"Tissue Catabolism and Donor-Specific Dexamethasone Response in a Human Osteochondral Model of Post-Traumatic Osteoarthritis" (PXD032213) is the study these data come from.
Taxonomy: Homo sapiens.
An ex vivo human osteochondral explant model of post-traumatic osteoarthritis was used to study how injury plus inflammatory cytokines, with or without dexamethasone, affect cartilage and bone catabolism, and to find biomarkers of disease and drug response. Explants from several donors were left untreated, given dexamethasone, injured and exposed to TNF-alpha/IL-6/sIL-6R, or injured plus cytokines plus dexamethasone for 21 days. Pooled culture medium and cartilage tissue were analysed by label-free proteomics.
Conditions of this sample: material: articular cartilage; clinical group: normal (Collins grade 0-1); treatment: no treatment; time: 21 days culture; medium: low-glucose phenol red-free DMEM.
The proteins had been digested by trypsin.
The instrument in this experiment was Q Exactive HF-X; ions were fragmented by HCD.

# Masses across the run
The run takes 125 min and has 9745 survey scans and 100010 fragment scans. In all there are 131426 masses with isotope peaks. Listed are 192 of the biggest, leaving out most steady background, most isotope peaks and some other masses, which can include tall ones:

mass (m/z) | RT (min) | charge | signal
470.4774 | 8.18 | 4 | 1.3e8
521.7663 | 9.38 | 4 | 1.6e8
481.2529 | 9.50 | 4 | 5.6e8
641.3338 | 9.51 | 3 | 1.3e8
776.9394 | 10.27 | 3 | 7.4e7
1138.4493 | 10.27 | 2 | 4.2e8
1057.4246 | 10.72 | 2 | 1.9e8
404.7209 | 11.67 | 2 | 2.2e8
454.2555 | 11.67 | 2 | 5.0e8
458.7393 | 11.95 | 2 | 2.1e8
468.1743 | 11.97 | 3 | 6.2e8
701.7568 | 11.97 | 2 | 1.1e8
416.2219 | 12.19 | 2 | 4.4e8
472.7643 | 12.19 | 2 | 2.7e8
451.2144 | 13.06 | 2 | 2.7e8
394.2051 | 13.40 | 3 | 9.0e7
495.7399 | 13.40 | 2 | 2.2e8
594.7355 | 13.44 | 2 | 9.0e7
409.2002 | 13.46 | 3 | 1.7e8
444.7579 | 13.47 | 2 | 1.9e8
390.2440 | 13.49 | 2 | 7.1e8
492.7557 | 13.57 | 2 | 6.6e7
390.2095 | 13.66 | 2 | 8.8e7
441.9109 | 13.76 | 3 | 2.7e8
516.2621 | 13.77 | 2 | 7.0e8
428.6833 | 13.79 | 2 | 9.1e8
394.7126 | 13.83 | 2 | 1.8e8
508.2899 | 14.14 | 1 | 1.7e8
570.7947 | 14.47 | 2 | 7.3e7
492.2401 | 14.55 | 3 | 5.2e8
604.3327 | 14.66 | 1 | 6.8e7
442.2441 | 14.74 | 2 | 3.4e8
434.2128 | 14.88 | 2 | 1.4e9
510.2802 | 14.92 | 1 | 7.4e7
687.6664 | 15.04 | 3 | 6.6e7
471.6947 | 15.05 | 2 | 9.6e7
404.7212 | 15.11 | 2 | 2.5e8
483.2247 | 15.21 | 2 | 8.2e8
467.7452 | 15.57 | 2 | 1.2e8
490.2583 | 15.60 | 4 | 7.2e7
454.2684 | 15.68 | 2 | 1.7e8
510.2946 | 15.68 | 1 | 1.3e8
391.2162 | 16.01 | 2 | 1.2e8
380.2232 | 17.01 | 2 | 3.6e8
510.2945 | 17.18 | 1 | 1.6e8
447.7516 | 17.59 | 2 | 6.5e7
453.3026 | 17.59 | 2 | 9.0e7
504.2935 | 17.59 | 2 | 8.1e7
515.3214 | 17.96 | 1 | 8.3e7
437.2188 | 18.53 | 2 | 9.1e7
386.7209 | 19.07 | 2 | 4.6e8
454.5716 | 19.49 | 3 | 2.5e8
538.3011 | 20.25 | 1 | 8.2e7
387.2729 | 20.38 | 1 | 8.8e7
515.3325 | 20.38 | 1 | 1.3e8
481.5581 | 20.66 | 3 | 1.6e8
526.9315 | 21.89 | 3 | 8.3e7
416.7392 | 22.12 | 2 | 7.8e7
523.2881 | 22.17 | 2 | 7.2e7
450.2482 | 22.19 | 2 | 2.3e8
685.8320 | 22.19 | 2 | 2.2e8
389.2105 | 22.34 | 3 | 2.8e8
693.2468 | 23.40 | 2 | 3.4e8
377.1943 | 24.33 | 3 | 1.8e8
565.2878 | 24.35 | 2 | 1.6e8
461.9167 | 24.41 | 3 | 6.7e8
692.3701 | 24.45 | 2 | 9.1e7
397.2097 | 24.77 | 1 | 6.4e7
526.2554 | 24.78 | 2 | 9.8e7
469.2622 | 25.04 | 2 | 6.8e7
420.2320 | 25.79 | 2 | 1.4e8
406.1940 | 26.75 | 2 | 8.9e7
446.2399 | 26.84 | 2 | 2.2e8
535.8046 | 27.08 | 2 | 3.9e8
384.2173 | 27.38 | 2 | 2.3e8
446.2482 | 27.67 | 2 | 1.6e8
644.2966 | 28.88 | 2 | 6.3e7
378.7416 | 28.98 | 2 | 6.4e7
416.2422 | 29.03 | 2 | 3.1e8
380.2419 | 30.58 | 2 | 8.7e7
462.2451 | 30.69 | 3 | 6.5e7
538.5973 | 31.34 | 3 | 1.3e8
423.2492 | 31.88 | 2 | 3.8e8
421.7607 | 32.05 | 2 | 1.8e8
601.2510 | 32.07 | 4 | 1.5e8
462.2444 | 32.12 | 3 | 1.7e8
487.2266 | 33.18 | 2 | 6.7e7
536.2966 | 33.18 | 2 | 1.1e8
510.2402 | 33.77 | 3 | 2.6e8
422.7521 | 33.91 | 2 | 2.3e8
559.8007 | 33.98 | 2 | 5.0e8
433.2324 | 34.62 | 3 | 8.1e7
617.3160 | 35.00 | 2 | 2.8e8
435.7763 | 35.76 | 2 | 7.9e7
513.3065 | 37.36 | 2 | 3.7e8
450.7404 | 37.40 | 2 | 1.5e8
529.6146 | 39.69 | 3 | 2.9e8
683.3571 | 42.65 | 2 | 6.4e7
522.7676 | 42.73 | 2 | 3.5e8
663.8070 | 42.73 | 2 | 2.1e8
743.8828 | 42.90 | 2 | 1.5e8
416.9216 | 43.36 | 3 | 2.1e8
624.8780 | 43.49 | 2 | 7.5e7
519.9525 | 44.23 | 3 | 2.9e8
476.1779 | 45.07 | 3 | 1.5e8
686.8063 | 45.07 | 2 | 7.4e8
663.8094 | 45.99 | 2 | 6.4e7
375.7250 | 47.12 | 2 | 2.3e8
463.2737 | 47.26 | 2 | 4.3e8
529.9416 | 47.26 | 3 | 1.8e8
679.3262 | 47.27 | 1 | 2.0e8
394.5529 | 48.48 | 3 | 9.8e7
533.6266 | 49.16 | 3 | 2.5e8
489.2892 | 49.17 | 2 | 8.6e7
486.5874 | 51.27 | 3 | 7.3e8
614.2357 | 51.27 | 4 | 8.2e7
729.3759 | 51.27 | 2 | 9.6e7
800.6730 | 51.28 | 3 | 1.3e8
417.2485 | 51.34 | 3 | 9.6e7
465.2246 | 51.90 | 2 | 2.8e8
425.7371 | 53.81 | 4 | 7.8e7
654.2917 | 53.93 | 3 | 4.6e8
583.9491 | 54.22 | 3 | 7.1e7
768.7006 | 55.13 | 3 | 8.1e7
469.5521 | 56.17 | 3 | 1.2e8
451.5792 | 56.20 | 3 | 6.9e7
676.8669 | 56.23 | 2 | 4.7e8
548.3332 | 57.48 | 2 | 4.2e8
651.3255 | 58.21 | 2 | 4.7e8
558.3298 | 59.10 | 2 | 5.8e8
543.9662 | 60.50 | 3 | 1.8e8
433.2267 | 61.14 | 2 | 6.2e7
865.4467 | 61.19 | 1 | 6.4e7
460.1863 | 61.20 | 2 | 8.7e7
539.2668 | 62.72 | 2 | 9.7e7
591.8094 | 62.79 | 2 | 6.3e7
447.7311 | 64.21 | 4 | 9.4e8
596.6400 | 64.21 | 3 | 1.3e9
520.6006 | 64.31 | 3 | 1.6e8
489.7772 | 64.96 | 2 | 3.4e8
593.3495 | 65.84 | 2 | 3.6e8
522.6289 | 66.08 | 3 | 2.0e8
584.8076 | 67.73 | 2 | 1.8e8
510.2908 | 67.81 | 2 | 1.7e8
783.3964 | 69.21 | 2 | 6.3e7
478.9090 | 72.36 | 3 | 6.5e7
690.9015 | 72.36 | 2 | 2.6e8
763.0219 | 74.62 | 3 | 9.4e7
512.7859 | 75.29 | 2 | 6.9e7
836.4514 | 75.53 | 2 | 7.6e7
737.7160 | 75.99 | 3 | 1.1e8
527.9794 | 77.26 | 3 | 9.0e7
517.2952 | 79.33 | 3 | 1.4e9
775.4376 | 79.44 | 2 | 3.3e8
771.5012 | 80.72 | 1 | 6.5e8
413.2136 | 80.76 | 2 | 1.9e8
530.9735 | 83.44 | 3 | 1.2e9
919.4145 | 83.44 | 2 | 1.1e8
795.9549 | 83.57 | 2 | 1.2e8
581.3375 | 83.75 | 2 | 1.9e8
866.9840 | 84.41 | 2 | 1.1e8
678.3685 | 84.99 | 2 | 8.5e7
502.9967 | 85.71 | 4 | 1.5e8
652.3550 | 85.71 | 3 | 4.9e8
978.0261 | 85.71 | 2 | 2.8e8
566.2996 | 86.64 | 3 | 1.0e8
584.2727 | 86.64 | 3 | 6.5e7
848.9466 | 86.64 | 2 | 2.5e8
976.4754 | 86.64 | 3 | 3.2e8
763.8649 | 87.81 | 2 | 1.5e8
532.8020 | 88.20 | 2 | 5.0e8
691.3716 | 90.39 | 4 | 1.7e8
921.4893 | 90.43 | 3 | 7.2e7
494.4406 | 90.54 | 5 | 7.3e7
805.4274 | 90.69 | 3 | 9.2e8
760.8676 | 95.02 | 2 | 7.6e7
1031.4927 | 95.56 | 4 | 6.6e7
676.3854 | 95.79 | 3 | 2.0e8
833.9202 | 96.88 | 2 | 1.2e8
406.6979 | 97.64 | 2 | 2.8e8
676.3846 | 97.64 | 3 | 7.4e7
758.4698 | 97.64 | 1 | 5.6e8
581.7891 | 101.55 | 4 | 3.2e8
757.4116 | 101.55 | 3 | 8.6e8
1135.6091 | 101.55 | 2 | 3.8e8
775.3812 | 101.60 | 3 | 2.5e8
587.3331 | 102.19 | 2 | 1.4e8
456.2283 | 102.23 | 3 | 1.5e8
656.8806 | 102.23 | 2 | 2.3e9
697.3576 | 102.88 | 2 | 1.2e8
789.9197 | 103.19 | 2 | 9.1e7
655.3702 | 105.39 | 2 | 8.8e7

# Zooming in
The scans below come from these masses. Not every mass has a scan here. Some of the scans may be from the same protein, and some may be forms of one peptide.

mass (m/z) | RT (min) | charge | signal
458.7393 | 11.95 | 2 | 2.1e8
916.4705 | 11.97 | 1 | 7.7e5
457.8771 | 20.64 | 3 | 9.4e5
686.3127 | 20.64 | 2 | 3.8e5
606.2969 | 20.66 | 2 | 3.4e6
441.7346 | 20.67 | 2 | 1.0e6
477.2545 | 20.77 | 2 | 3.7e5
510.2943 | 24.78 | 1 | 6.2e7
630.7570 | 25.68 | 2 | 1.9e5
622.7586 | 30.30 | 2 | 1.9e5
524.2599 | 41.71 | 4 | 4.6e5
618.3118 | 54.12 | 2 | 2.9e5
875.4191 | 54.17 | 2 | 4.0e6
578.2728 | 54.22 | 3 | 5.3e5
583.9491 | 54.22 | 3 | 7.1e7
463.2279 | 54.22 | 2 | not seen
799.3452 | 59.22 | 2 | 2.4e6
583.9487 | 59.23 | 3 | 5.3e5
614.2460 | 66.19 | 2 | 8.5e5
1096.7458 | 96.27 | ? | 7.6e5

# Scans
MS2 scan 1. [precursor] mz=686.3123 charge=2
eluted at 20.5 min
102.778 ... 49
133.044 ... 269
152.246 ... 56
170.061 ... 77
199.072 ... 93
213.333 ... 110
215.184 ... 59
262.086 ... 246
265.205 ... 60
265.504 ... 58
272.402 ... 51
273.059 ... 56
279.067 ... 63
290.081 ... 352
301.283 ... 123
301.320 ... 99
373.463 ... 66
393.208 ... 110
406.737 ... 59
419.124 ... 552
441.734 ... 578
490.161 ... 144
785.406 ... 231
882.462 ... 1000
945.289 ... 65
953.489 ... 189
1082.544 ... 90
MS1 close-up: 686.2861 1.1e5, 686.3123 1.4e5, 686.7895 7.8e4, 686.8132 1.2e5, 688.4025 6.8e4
Identified fragments:
133.044  a1
262.086  a2
290.081  b2
393.208  y7++
419.124  b3
441.734  y8++
490.161  b4
785.406  y7
882.462  y8
1082.544  y10
Match: C[Carbamidomethyl]EEAPPSAAHFR (strong, 85%)

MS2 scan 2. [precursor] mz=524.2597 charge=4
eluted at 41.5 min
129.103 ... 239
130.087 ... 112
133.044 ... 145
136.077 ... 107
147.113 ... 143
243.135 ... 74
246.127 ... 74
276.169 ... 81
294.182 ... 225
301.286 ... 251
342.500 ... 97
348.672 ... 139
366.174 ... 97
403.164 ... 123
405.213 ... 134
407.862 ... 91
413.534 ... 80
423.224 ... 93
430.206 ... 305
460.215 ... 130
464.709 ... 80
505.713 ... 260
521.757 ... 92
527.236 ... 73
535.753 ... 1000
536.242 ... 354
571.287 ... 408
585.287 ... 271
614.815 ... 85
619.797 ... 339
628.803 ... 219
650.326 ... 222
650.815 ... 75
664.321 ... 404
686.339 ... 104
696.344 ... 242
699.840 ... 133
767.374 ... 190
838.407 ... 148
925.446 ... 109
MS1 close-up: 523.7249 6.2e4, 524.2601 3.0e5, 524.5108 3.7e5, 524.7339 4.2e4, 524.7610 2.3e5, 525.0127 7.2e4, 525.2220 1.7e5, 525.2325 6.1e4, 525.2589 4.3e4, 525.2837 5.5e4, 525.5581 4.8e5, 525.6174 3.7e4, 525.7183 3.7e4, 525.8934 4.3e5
Identified fragments:
129.103  y1-H2O
130.087  y1-NH3
133.044  imm C(cam)
147.113  y1
243.135  int LE
276.169  y2-H2O
294.182  y2
348.672  y5++
366.174  b6++
403.164  int C[Carbamidomethyl]LE
405.213  y3-H2O
423.224  y3
430.206  b7++
460.215  b4
527.236  b9-NH3++
535.753  b9++
585.287  b10++
619.797  b11-H2O++
628.803  b11++
664.321  b12++
696.344  y5
699.840  b13++
767.374  y6
838.407  y7
925.446  y8
Match: STRDRDQPNVSAAC[Carbamidomethyl]LEFK (very strong, 99%)

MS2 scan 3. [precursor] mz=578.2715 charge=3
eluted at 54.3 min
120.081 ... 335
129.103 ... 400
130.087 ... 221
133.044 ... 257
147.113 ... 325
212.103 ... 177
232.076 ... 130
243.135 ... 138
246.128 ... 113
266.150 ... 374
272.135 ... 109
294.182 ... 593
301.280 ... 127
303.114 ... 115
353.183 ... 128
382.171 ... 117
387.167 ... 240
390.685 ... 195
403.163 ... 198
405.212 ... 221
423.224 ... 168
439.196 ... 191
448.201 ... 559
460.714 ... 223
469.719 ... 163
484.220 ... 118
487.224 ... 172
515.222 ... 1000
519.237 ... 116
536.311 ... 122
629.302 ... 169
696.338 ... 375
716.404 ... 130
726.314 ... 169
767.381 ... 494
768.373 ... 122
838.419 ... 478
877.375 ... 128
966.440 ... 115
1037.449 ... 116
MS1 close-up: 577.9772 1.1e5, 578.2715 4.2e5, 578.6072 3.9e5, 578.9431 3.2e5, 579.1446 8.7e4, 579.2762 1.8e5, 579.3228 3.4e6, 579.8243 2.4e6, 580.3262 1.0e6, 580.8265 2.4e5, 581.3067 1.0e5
Identified fragments:
120.081  imm F
129.103  y1-H2O
130.087  y1-NH3
133.044  imm C(cam)
147.113  y1
232.076  int AC[Carbamidomethyl]
243.135  int LE
272.135  b2
294.182  y2
303.114  int AAC[Carbamidomethyl]
387.167  b3
403.163  int C[Carbamidomethyl]LE
405.212  y3-H2O
423.224  y3
439.196  b8-H2O++
448.201  b8++
487.224  a4
515.222  b4
519.237  b10++
536.311  y4
696.338  y5
767.381  y6
838.419  y7
877.375  b8-H2O
966.440  b9
1037.449  b10
Match: DRDQPN[Ammonia-loss]VSAAC[Carbamidomethyl]LEFK (weak, 45%)

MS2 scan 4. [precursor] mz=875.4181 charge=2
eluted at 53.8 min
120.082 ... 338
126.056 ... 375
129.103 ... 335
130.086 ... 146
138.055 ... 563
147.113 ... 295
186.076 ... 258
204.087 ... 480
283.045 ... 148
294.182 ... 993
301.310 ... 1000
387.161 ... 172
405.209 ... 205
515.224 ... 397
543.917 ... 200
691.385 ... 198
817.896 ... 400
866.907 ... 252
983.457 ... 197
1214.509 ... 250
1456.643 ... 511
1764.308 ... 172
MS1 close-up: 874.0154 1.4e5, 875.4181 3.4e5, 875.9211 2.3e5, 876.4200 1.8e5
Identified fragments:
120.082  imm F
129.103  y1-H2O
130.086  y1-NH3
147.113  y1
294.182  y2
387.161  b3
405.209  y3-H2O
515.224  b4
817.896  y14++
866.907  precursor-NH3++
983.457  b9
1214.509  b11
1456.643  b13
Match: DRDQPNVSAAC[Carbamidomethyl]LEFK (very strong, 99%)

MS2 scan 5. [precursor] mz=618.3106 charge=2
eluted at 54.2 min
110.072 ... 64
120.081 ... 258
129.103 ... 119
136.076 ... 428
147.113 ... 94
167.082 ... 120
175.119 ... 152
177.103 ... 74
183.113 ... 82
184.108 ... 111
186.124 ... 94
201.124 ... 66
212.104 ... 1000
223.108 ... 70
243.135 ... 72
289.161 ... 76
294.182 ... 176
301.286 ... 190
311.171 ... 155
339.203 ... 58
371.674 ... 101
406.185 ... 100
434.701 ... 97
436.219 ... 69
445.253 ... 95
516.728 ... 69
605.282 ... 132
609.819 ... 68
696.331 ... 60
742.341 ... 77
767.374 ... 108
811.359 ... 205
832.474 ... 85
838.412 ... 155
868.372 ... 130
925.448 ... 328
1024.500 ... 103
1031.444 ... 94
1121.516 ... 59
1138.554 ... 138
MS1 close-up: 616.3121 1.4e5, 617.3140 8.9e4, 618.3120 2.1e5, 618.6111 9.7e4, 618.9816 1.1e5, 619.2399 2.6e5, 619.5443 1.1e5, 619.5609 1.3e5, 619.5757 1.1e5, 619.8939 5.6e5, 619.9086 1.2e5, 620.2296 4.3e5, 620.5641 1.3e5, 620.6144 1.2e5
Relative to scan 2, this peptide measures about 858.40 Da lighter. Shared peaks include scan 2's y1, y2, y5, y6, y7 and y8.
Identified fragments:
120.081  imm F
129.103  y1-H2O
147.113  y1
184.108  a2
212.104  b2
243.135  int LE
294.182  y2
311.171  b3
696.331  y5
767.374  y6
838.412  y7
925.448  y8
1024.500  y9
1121.516  y10-NH3
1138.554  y10
Match: PNVSAAC[Carbamidomethyl]LEFK (very strong, 99%)

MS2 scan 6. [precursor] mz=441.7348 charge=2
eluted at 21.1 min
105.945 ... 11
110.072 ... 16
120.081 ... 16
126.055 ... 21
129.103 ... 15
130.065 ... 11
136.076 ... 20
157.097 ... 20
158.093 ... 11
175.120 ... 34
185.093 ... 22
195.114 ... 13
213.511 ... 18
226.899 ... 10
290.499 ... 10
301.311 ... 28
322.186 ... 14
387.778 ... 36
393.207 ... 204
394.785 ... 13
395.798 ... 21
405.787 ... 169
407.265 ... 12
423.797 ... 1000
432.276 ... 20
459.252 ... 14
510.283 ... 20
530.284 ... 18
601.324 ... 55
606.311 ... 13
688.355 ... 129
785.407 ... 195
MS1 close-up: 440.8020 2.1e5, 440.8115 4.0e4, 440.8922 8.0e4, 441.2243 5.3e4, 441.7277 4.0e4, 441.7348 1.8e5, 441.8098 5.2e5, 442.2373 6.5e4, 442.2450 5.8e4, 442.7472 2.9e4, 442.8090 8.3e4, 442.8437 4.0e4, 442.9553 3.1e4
Identified fragments:
110.072  imm H
120.081  imm F
158.093  y1-NH3
175.120  y1
195.114  b2
322.186  y2
393.207  y7++
459.252  y3
530.284  y4
601.324  y5
688.355  y6
785.407  y7
Match: PPSAAHFR (very strong, 99%)

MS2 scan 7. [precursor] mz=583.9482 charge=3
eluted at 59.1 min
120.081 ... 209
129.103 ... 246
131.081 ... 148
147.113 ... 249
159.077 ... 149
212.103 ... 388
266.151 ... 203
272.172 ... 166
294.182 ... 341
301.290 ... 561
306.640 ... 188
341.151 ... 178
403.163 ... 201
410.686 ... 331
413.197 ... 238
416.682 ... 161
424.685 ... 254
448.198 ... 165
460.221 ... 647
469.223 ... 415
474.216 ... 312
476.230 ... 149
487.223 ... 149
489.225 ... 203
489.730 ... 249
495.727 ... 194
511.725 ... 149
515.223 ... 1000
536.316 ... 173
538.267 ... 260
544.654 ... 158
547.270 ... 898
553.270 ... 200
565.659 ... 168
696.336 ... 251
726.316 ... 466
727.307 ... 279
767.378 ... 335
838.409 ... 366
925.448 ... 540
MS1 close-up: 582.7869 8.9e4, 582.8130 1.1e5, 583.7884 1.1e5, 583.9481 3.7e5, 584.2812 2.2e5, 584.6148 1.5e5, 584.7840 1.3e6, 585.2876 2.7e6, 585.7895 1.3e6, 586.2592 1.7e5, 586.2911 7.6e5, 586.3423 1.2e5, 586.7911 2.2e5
Same neutral mass as scan 4, in a different charge state, but 5 min later. Recurring here: scan 4's b4, y1 and y2.
Identified fragments:
120.081  imm F
129.103  y1-H2O
147.113  y1
294.182  y2
306.640  b5++
403.163  int C[Carbamidomethyl]LE
413.197  b7++
448.198  b8-NH3++
487.223  a4
515.223  b4
536.316  y4
696.336  y5
726.316  b6
767.378  y6
838.409  y7
925.448  y8
Match: DRDQPNVSAAC[Carbamidomethyl]LEFK (very strong, 99%)

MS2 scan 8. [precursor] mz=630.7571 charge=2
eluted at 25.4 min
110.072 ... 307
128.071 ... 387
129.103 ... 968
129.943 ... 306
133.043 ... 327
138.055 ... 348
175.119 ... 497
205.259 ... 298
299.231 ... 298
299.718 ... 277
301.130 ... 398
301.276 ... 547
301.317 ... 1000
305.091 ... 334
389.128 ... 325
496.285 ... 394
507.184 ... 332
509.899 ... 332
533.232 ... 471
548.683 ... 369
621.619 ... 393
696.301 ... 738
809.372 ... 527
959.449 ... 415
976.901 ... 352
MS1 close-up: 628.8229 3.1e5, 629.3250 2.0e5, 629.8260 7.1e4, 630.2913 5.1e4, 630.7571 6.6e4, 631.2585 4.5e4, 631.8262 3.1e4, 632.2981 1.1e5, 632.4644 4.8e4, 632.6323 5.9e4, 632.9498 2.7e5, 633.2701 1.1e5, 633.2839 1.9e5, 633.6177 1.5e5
Identified fragments:
133.043  a1
175.119  y1
305.091  b3
533.232  y4
696.301  y5
809.372  y6
Match: C[Carbamidomethyl]SGM[Oxidation]LYDQDR (very strong, 99%)

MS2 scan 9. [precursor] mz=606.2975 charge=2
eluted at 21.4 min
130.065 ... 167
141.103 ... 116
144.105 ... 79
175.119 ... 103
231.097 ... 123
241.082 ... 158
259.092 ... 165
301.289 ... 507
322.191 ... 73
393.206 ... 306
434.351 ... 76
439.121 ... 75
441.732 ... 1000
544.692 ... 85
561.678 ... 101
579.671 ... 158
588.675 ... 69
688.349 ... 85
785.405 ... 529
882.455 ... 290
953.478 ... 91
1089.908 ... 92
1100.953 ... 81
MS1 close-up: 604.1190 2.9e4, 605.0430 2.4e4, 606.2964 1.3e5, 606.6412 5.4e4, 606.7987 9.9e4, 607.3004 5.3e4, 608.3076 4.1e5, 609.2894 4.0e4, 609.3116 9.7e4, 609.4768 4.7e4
Relative to scan 1, this peptide measures about 160.03 Da lighter. The two peak together, so the shorter may have broken off the longer in the ion source. The peaks in common include that scan's y7, y7++, y8 and y8++. Shifted by that mass: that scan's b3 to 259.092 (b2 here).
Identified fragments:
175.119  y1
231.097  a2
241.082  b2-H2O
259.092  b2
322.191  y2
393.206  y7++
441.732  y8++
688.349  y6
785.405  y7
882.455  y8
Match: EEAPPSAAHFR (very strong, 99%)

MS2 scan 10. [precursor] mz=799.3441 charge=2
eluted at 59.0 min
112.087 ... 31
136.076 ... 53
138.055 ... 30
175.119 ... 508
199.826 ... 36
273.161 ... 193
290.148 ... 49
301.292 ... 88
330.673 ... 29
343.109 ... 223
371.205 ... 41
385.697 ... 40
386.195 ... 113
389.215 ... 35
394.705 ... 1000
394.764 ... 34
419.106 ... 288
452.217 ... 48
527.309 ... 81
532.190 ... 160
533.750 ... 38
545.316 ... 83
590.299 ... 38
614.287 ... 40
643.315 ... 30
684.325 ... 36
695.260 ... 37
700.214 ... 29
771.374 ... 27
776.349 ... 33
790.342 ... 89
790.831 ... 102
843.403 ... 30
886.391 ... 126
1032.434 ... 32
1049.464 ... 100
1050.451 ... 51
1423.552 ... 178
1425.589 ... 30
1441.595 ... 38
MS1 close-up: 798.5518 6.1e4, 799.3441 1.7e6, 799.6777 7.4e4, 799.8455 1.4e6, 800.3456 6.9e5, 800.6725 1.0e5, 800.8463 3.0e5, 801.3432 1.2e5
Identified fragments: none
Match: unassigned

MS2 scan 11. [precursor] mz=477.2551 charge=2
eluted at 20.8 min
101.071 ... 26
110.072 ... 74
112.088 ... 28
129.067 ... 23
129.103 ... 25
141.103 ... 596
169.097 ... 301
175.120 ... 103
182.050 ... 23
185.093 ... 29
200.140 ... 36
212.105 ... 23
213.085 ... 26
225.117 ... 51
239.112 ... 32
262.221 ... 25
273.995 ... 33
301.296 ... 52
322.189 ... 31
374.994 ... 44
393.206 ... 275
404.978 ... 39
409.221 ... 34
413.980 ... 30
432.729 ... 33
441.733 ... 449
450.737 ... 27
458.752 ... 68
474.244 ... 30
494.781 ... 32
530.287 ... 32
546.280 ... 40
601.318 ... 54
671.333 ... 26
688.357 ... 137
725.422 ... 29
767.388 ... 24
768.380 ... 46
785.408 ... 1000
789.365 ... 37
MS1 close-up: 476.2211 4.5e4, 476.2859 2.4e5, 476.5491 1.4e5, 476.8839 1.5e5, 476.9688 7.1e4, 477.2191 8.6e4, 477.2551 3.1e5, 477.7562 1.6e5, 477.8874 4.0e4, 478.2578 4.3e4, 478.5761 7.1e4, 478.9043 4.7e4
Compared with scan 6, this peptide measures about 71.04 Da heavier. Recurring here: that scan's y1, y2, y4, y5, y6, y7 and y7++.
Identified fragments:
110.072  imm H
112.088  imm R-NH3
141.103  a2
169.097  b2
175.120  y1
185.093  int PS
322.189  y2
393.206  y7++
432.729  y8-H2O++
441.733  y8++
530.287  y4
601.318  y5
671.333  y6-NH3
688.357  y6
767.388  y7-H2O
768.380  y7-NH3
785.408  y7
Match: APPSAAHFR (very strong, 99%)

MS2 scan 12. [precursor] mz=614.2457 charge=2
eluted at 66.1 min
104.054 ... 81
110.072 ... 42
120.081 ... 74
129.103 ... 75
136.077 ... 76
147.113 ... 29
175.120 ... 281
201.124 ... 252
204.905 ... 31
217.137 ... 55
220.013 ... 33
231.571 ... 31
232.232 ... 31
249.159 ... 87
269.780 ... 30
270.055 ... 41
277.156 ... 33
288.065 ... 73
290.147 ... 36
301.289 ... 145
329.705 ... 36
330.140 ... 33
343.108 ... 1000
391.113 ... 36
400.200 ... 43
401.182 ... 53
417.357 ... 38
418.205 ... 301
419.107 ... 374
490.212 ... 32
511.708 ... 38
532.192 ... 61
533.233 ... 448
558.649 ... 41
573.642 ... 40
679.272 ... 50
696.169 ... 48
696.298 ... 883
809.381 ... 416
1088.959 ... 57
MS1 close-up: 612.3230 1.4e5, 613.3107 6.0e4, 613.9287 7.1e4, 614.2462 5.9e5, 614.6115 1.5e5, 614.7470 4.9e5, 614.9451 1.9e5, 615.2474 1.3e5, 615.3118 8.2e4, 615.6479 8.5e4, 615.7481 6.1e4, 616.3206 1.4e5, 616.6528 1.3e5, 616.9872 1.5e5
Compared with scan 8, this peptide measures about 33.02 Da lighter. Shared peaks include that scan's y1, y4, y5 and y6.
Identified fragments:
104.054  imm M
136.077  imm Y
175.120  y1
249.159  int LY-CO
270.055  b3-H2O
277.156  int LY
288.065  b3
290.147  y2
391.113  a4
400.200  y3-H2O
401.182  y3-NH3
418.205  y3
419.107  b4
532.192  b5
533.233  y4
679.272  y5-NH3
696.298  y5
809.381  y6
Match: C[Pyro-carbamidomethyl]SGMLYDQDR (moderate, 70%)

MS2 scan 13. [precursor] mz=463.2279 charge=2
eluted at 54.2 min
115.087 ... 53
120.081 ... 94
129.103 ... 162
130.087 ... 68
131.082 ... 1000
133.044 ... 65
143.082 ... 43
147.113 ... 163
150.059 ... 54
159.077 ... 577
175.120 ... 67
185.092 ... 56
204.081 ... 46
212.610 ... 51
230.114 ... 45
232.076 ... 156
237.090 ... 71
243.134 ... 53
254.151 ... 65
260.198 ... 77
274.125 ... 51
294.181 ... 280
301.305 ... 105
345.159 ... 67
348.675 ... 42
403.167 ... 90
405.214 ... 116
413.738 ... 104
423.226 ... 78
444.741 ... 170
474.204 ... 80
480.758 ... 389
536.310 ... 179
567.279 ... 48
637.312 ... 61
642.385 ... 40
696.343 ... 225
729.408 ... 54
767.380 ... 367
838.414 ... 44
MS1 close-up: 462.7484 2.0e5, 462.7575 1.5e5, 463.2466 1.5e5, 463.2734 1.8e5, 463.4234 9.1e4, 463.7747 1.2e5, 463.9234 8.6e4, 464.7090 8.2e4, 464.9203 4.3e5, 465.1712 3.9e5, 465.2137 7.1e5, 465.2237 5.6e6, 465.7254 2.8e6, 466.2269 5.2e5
Compared with scan 5, this peptide measures about 310.17 Da lighter. The peaks in common include scan 5's y1, y2, y5, y6 and y7.
Identified fragments:
115.087  int AA-CO
120.081  imm F
129.103  y1-H2O
130.087  y1-NH3
131.082  a2
133.044  imm C(cam)
143.082  int AA
147.113  y1
159.077  b2
204.081  int AC[Carbamidomethyl]-CO
230.114  b3
232.076  int AC[Carbamidomethyl]
243.134  int LE
274.125  int C[Carbamidomethyl]L
294.181  y2
345.159  int AC[Carbamidomethyl]L
348.675  y5++
403.167  int C[Carbamidomethyl]LE
405.214  y3-H2O
423.226  y3
474.204  int AC[Carbamidomethyl]LE
536.310  y4
696.343  y5
767.380  y6
838.414  y7
Match: SAAC[Carbamidomethyl]LEFK (very strong, 99%)

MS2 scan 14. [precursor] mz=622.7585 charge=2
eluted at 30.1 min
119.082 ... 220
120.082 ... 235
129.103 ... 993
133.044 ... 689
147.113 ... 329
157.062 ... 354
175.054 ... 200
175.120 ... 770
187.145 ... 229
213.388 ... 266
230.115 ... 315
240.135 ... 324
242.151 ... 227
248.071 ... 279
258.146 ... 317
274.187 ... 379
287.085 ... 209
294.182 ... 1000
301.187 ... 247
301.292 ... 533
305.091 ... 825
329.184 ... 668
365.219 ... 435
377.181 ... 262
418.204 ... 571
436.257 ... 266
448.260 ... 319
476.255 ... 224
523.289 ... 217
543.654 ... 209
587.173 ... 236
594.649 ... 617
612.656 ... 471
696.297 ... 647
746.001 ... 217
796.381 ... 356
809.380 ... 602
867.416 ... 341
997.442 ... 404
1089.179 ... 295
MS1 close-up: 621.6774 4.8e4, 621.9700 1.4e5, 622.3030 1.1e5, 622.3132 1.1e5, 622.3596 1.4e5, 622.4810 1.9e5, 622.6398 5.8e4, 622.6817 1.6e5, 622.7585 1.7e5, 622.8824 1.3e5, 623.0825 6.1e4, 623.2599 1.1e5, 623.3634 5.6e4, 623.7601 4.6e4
Against scan 8, the neutral mass is about 16.00 Da lighter. Shared peaks include scan 8's b3, y1, y5 and y6.
Identified fragments:
133.044  a1
175.120  y1
248.071  b2
287.085  b3-H2O
305.091  b3
418.204  y3
696.297  y5
809.380  y6
997.442  y8
Match: C[Carbamidomethyl]SGMLYDQDR (very strong, 99%)

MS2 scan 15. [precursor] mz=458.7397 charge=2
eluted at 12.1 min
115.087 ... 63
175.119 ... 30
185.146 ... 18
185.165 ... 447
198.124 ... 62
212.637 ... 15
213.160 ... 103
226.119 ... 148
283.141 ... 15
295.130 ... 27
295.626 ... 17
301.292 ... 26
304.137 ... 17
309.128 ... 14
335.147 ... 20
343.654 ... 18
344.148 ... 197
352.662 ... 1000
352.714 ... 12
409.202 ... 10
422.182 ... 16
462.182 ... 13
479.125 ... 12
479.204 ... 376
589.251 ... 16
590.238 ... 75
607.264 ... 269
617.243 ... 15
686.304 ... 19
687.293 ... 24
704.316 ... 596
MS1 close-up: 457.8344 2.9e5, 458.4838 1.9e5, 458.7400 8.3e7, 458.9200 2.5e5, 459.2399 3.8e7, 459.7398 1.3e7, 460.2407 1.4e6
Identified fragments:
175.119  y1
185.165  a2
198.124  int PQ-CO
213.160  b2
226.119  int PQ
283.141  int PQG
295.130  y5-H2O++
304.137  y5++
335.147  y2
343.654  y6-H2O++
344.148  y6-NH3++
352.662  y6++
409.202  y7++
422.182  y3
462.182  y4-NH3
479.204  y4
589.251  y5-H2O
590.238  y5-NH3
607.264  y5
686.304  y6-H2O
687.293  y6-NH3
704.316  y6
Match: VIPQGSC[Carbamidomethyl]R (very strong, 99%)

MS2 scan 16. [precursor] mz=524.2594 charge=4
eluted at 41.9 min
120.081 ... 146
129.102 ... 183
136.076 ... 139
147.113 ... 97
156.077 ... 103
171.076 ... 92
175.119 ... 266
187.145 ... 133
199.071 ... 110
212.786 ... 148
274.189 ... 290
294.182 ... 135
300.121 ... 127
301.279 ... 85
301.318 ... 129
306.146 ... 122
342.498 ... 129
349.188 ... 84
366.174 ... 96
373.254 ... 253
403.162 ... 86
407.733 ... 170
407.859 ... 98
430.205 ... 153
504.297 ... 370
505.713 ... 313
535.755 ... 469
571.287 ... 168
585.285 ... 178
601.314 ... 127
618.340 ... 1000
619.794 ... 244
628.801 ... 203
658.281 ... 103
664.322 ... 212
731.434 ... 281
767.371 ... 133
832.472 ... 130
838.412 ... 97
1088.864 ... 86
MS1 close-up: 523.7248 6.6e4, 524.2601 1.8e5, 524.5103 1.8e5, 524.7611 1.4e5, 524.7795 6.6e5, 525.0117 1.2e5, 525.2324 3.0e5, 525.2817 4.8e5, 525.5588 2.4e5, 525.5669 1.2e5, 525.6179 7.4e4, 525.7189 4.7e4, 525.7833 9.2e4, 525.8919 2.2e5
The same precursor as scan 2 and at about the same time. The peaks in common include that scan's b9++, b10++, b11++, b12++, y1, y2, y6 and y7.
Identified fragments:
120.081  imm F
129.102  y1-H2O
147.113  y1
171.076  b2-H2O
294.182  y2
366.174  b6++
403.162  int C[Carbamidomethyl]LE
430.205  b7++
535.755  b9++
585.285  b10++
619.794  b11-H2O++
628.801  b11++
664.322  b12++
767.371  y6
838.412  y7
Match: STRDRDQPNVSAAC[Carbamidomethyl]LEFK (strong, 90%)
Likely co-fragmented peptide: ESTLNMVVR (2+), giving y1 175.119, y2 274.189, y3 373.254, y4 504.297, y5 618.340, y7 832.472

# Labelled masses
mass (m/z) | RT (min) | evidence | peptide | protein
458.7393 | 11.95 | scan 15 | VIPQGSC[Carbamidomethyl]R | CILP
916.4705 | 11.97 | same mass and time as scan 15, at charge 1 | VIPQGSC[Carbamidomethyl]R | CILP
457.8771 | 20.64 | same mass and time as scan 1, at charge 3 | C[Carbamidomethyl]EEAPPSAAHFR | CILP
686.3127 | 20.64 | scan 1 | C[Carbamidomethyl]EEAPPSAAHFR | CILP
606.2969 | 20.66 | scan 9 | EEAPPSAAHFR | CILP
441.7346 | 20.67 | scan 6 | PPSAAHFR | CILP
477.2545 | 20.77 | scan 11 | APPSAAHFR | CILP
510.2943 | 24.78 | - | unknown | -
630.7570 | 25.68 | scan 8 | C[Carbamidomethyl]SGM[Oxidation]LYDQDR | CILP
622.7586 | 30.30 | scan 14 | C[Carbamidomethyl]SGMLYDQDR | CILP
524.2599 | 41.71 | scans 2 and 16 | STRDRDQPNVSAAC[Carbamidomethyl]LEFK | CILP
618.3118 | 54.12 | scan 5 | PNVSAAC[Carbamidomethyl]LEFK | CILP
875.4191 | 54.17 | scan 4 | DRDQPNVSAAC[Carbamidomethyl]LEFK | CILP
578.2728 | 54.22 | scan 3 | DRDQPN[Ammonia-loss]VSAAC[Carbamidomethyl]LEFK (only a guess) | CILP, if the peptide is right
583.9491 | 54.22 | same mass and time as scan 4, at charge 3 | DRDQPNVSAAC[Carbamidomethyl]LEFK | CILP
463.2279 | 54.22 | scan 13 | SAAC[Carbamidomethyl]LEFK | CILP
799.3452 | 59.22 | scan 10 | unknown | -
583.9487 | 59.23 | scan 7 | DRDQPNVSAAC[Carbamidomethyl]LEFK | CILP
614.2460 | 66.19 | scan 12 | C[Pyro-carbamidomethyl]SGMLYDQDR (uncertain) | CILP, if the peptide is right
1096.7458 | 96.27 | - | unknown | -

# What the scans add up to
- Scans 1, 2, 4, 5, 6, 7, 8, 9, 11, 13, 14, 15 and 16: 10 peptides of Cartilage intermediate layer protein 1 (CILP, O75339). These scans cover residues 902-913, 992-1019 and 1027-1034 of its 1184 residues. Scans 3 and 12 may belong here too.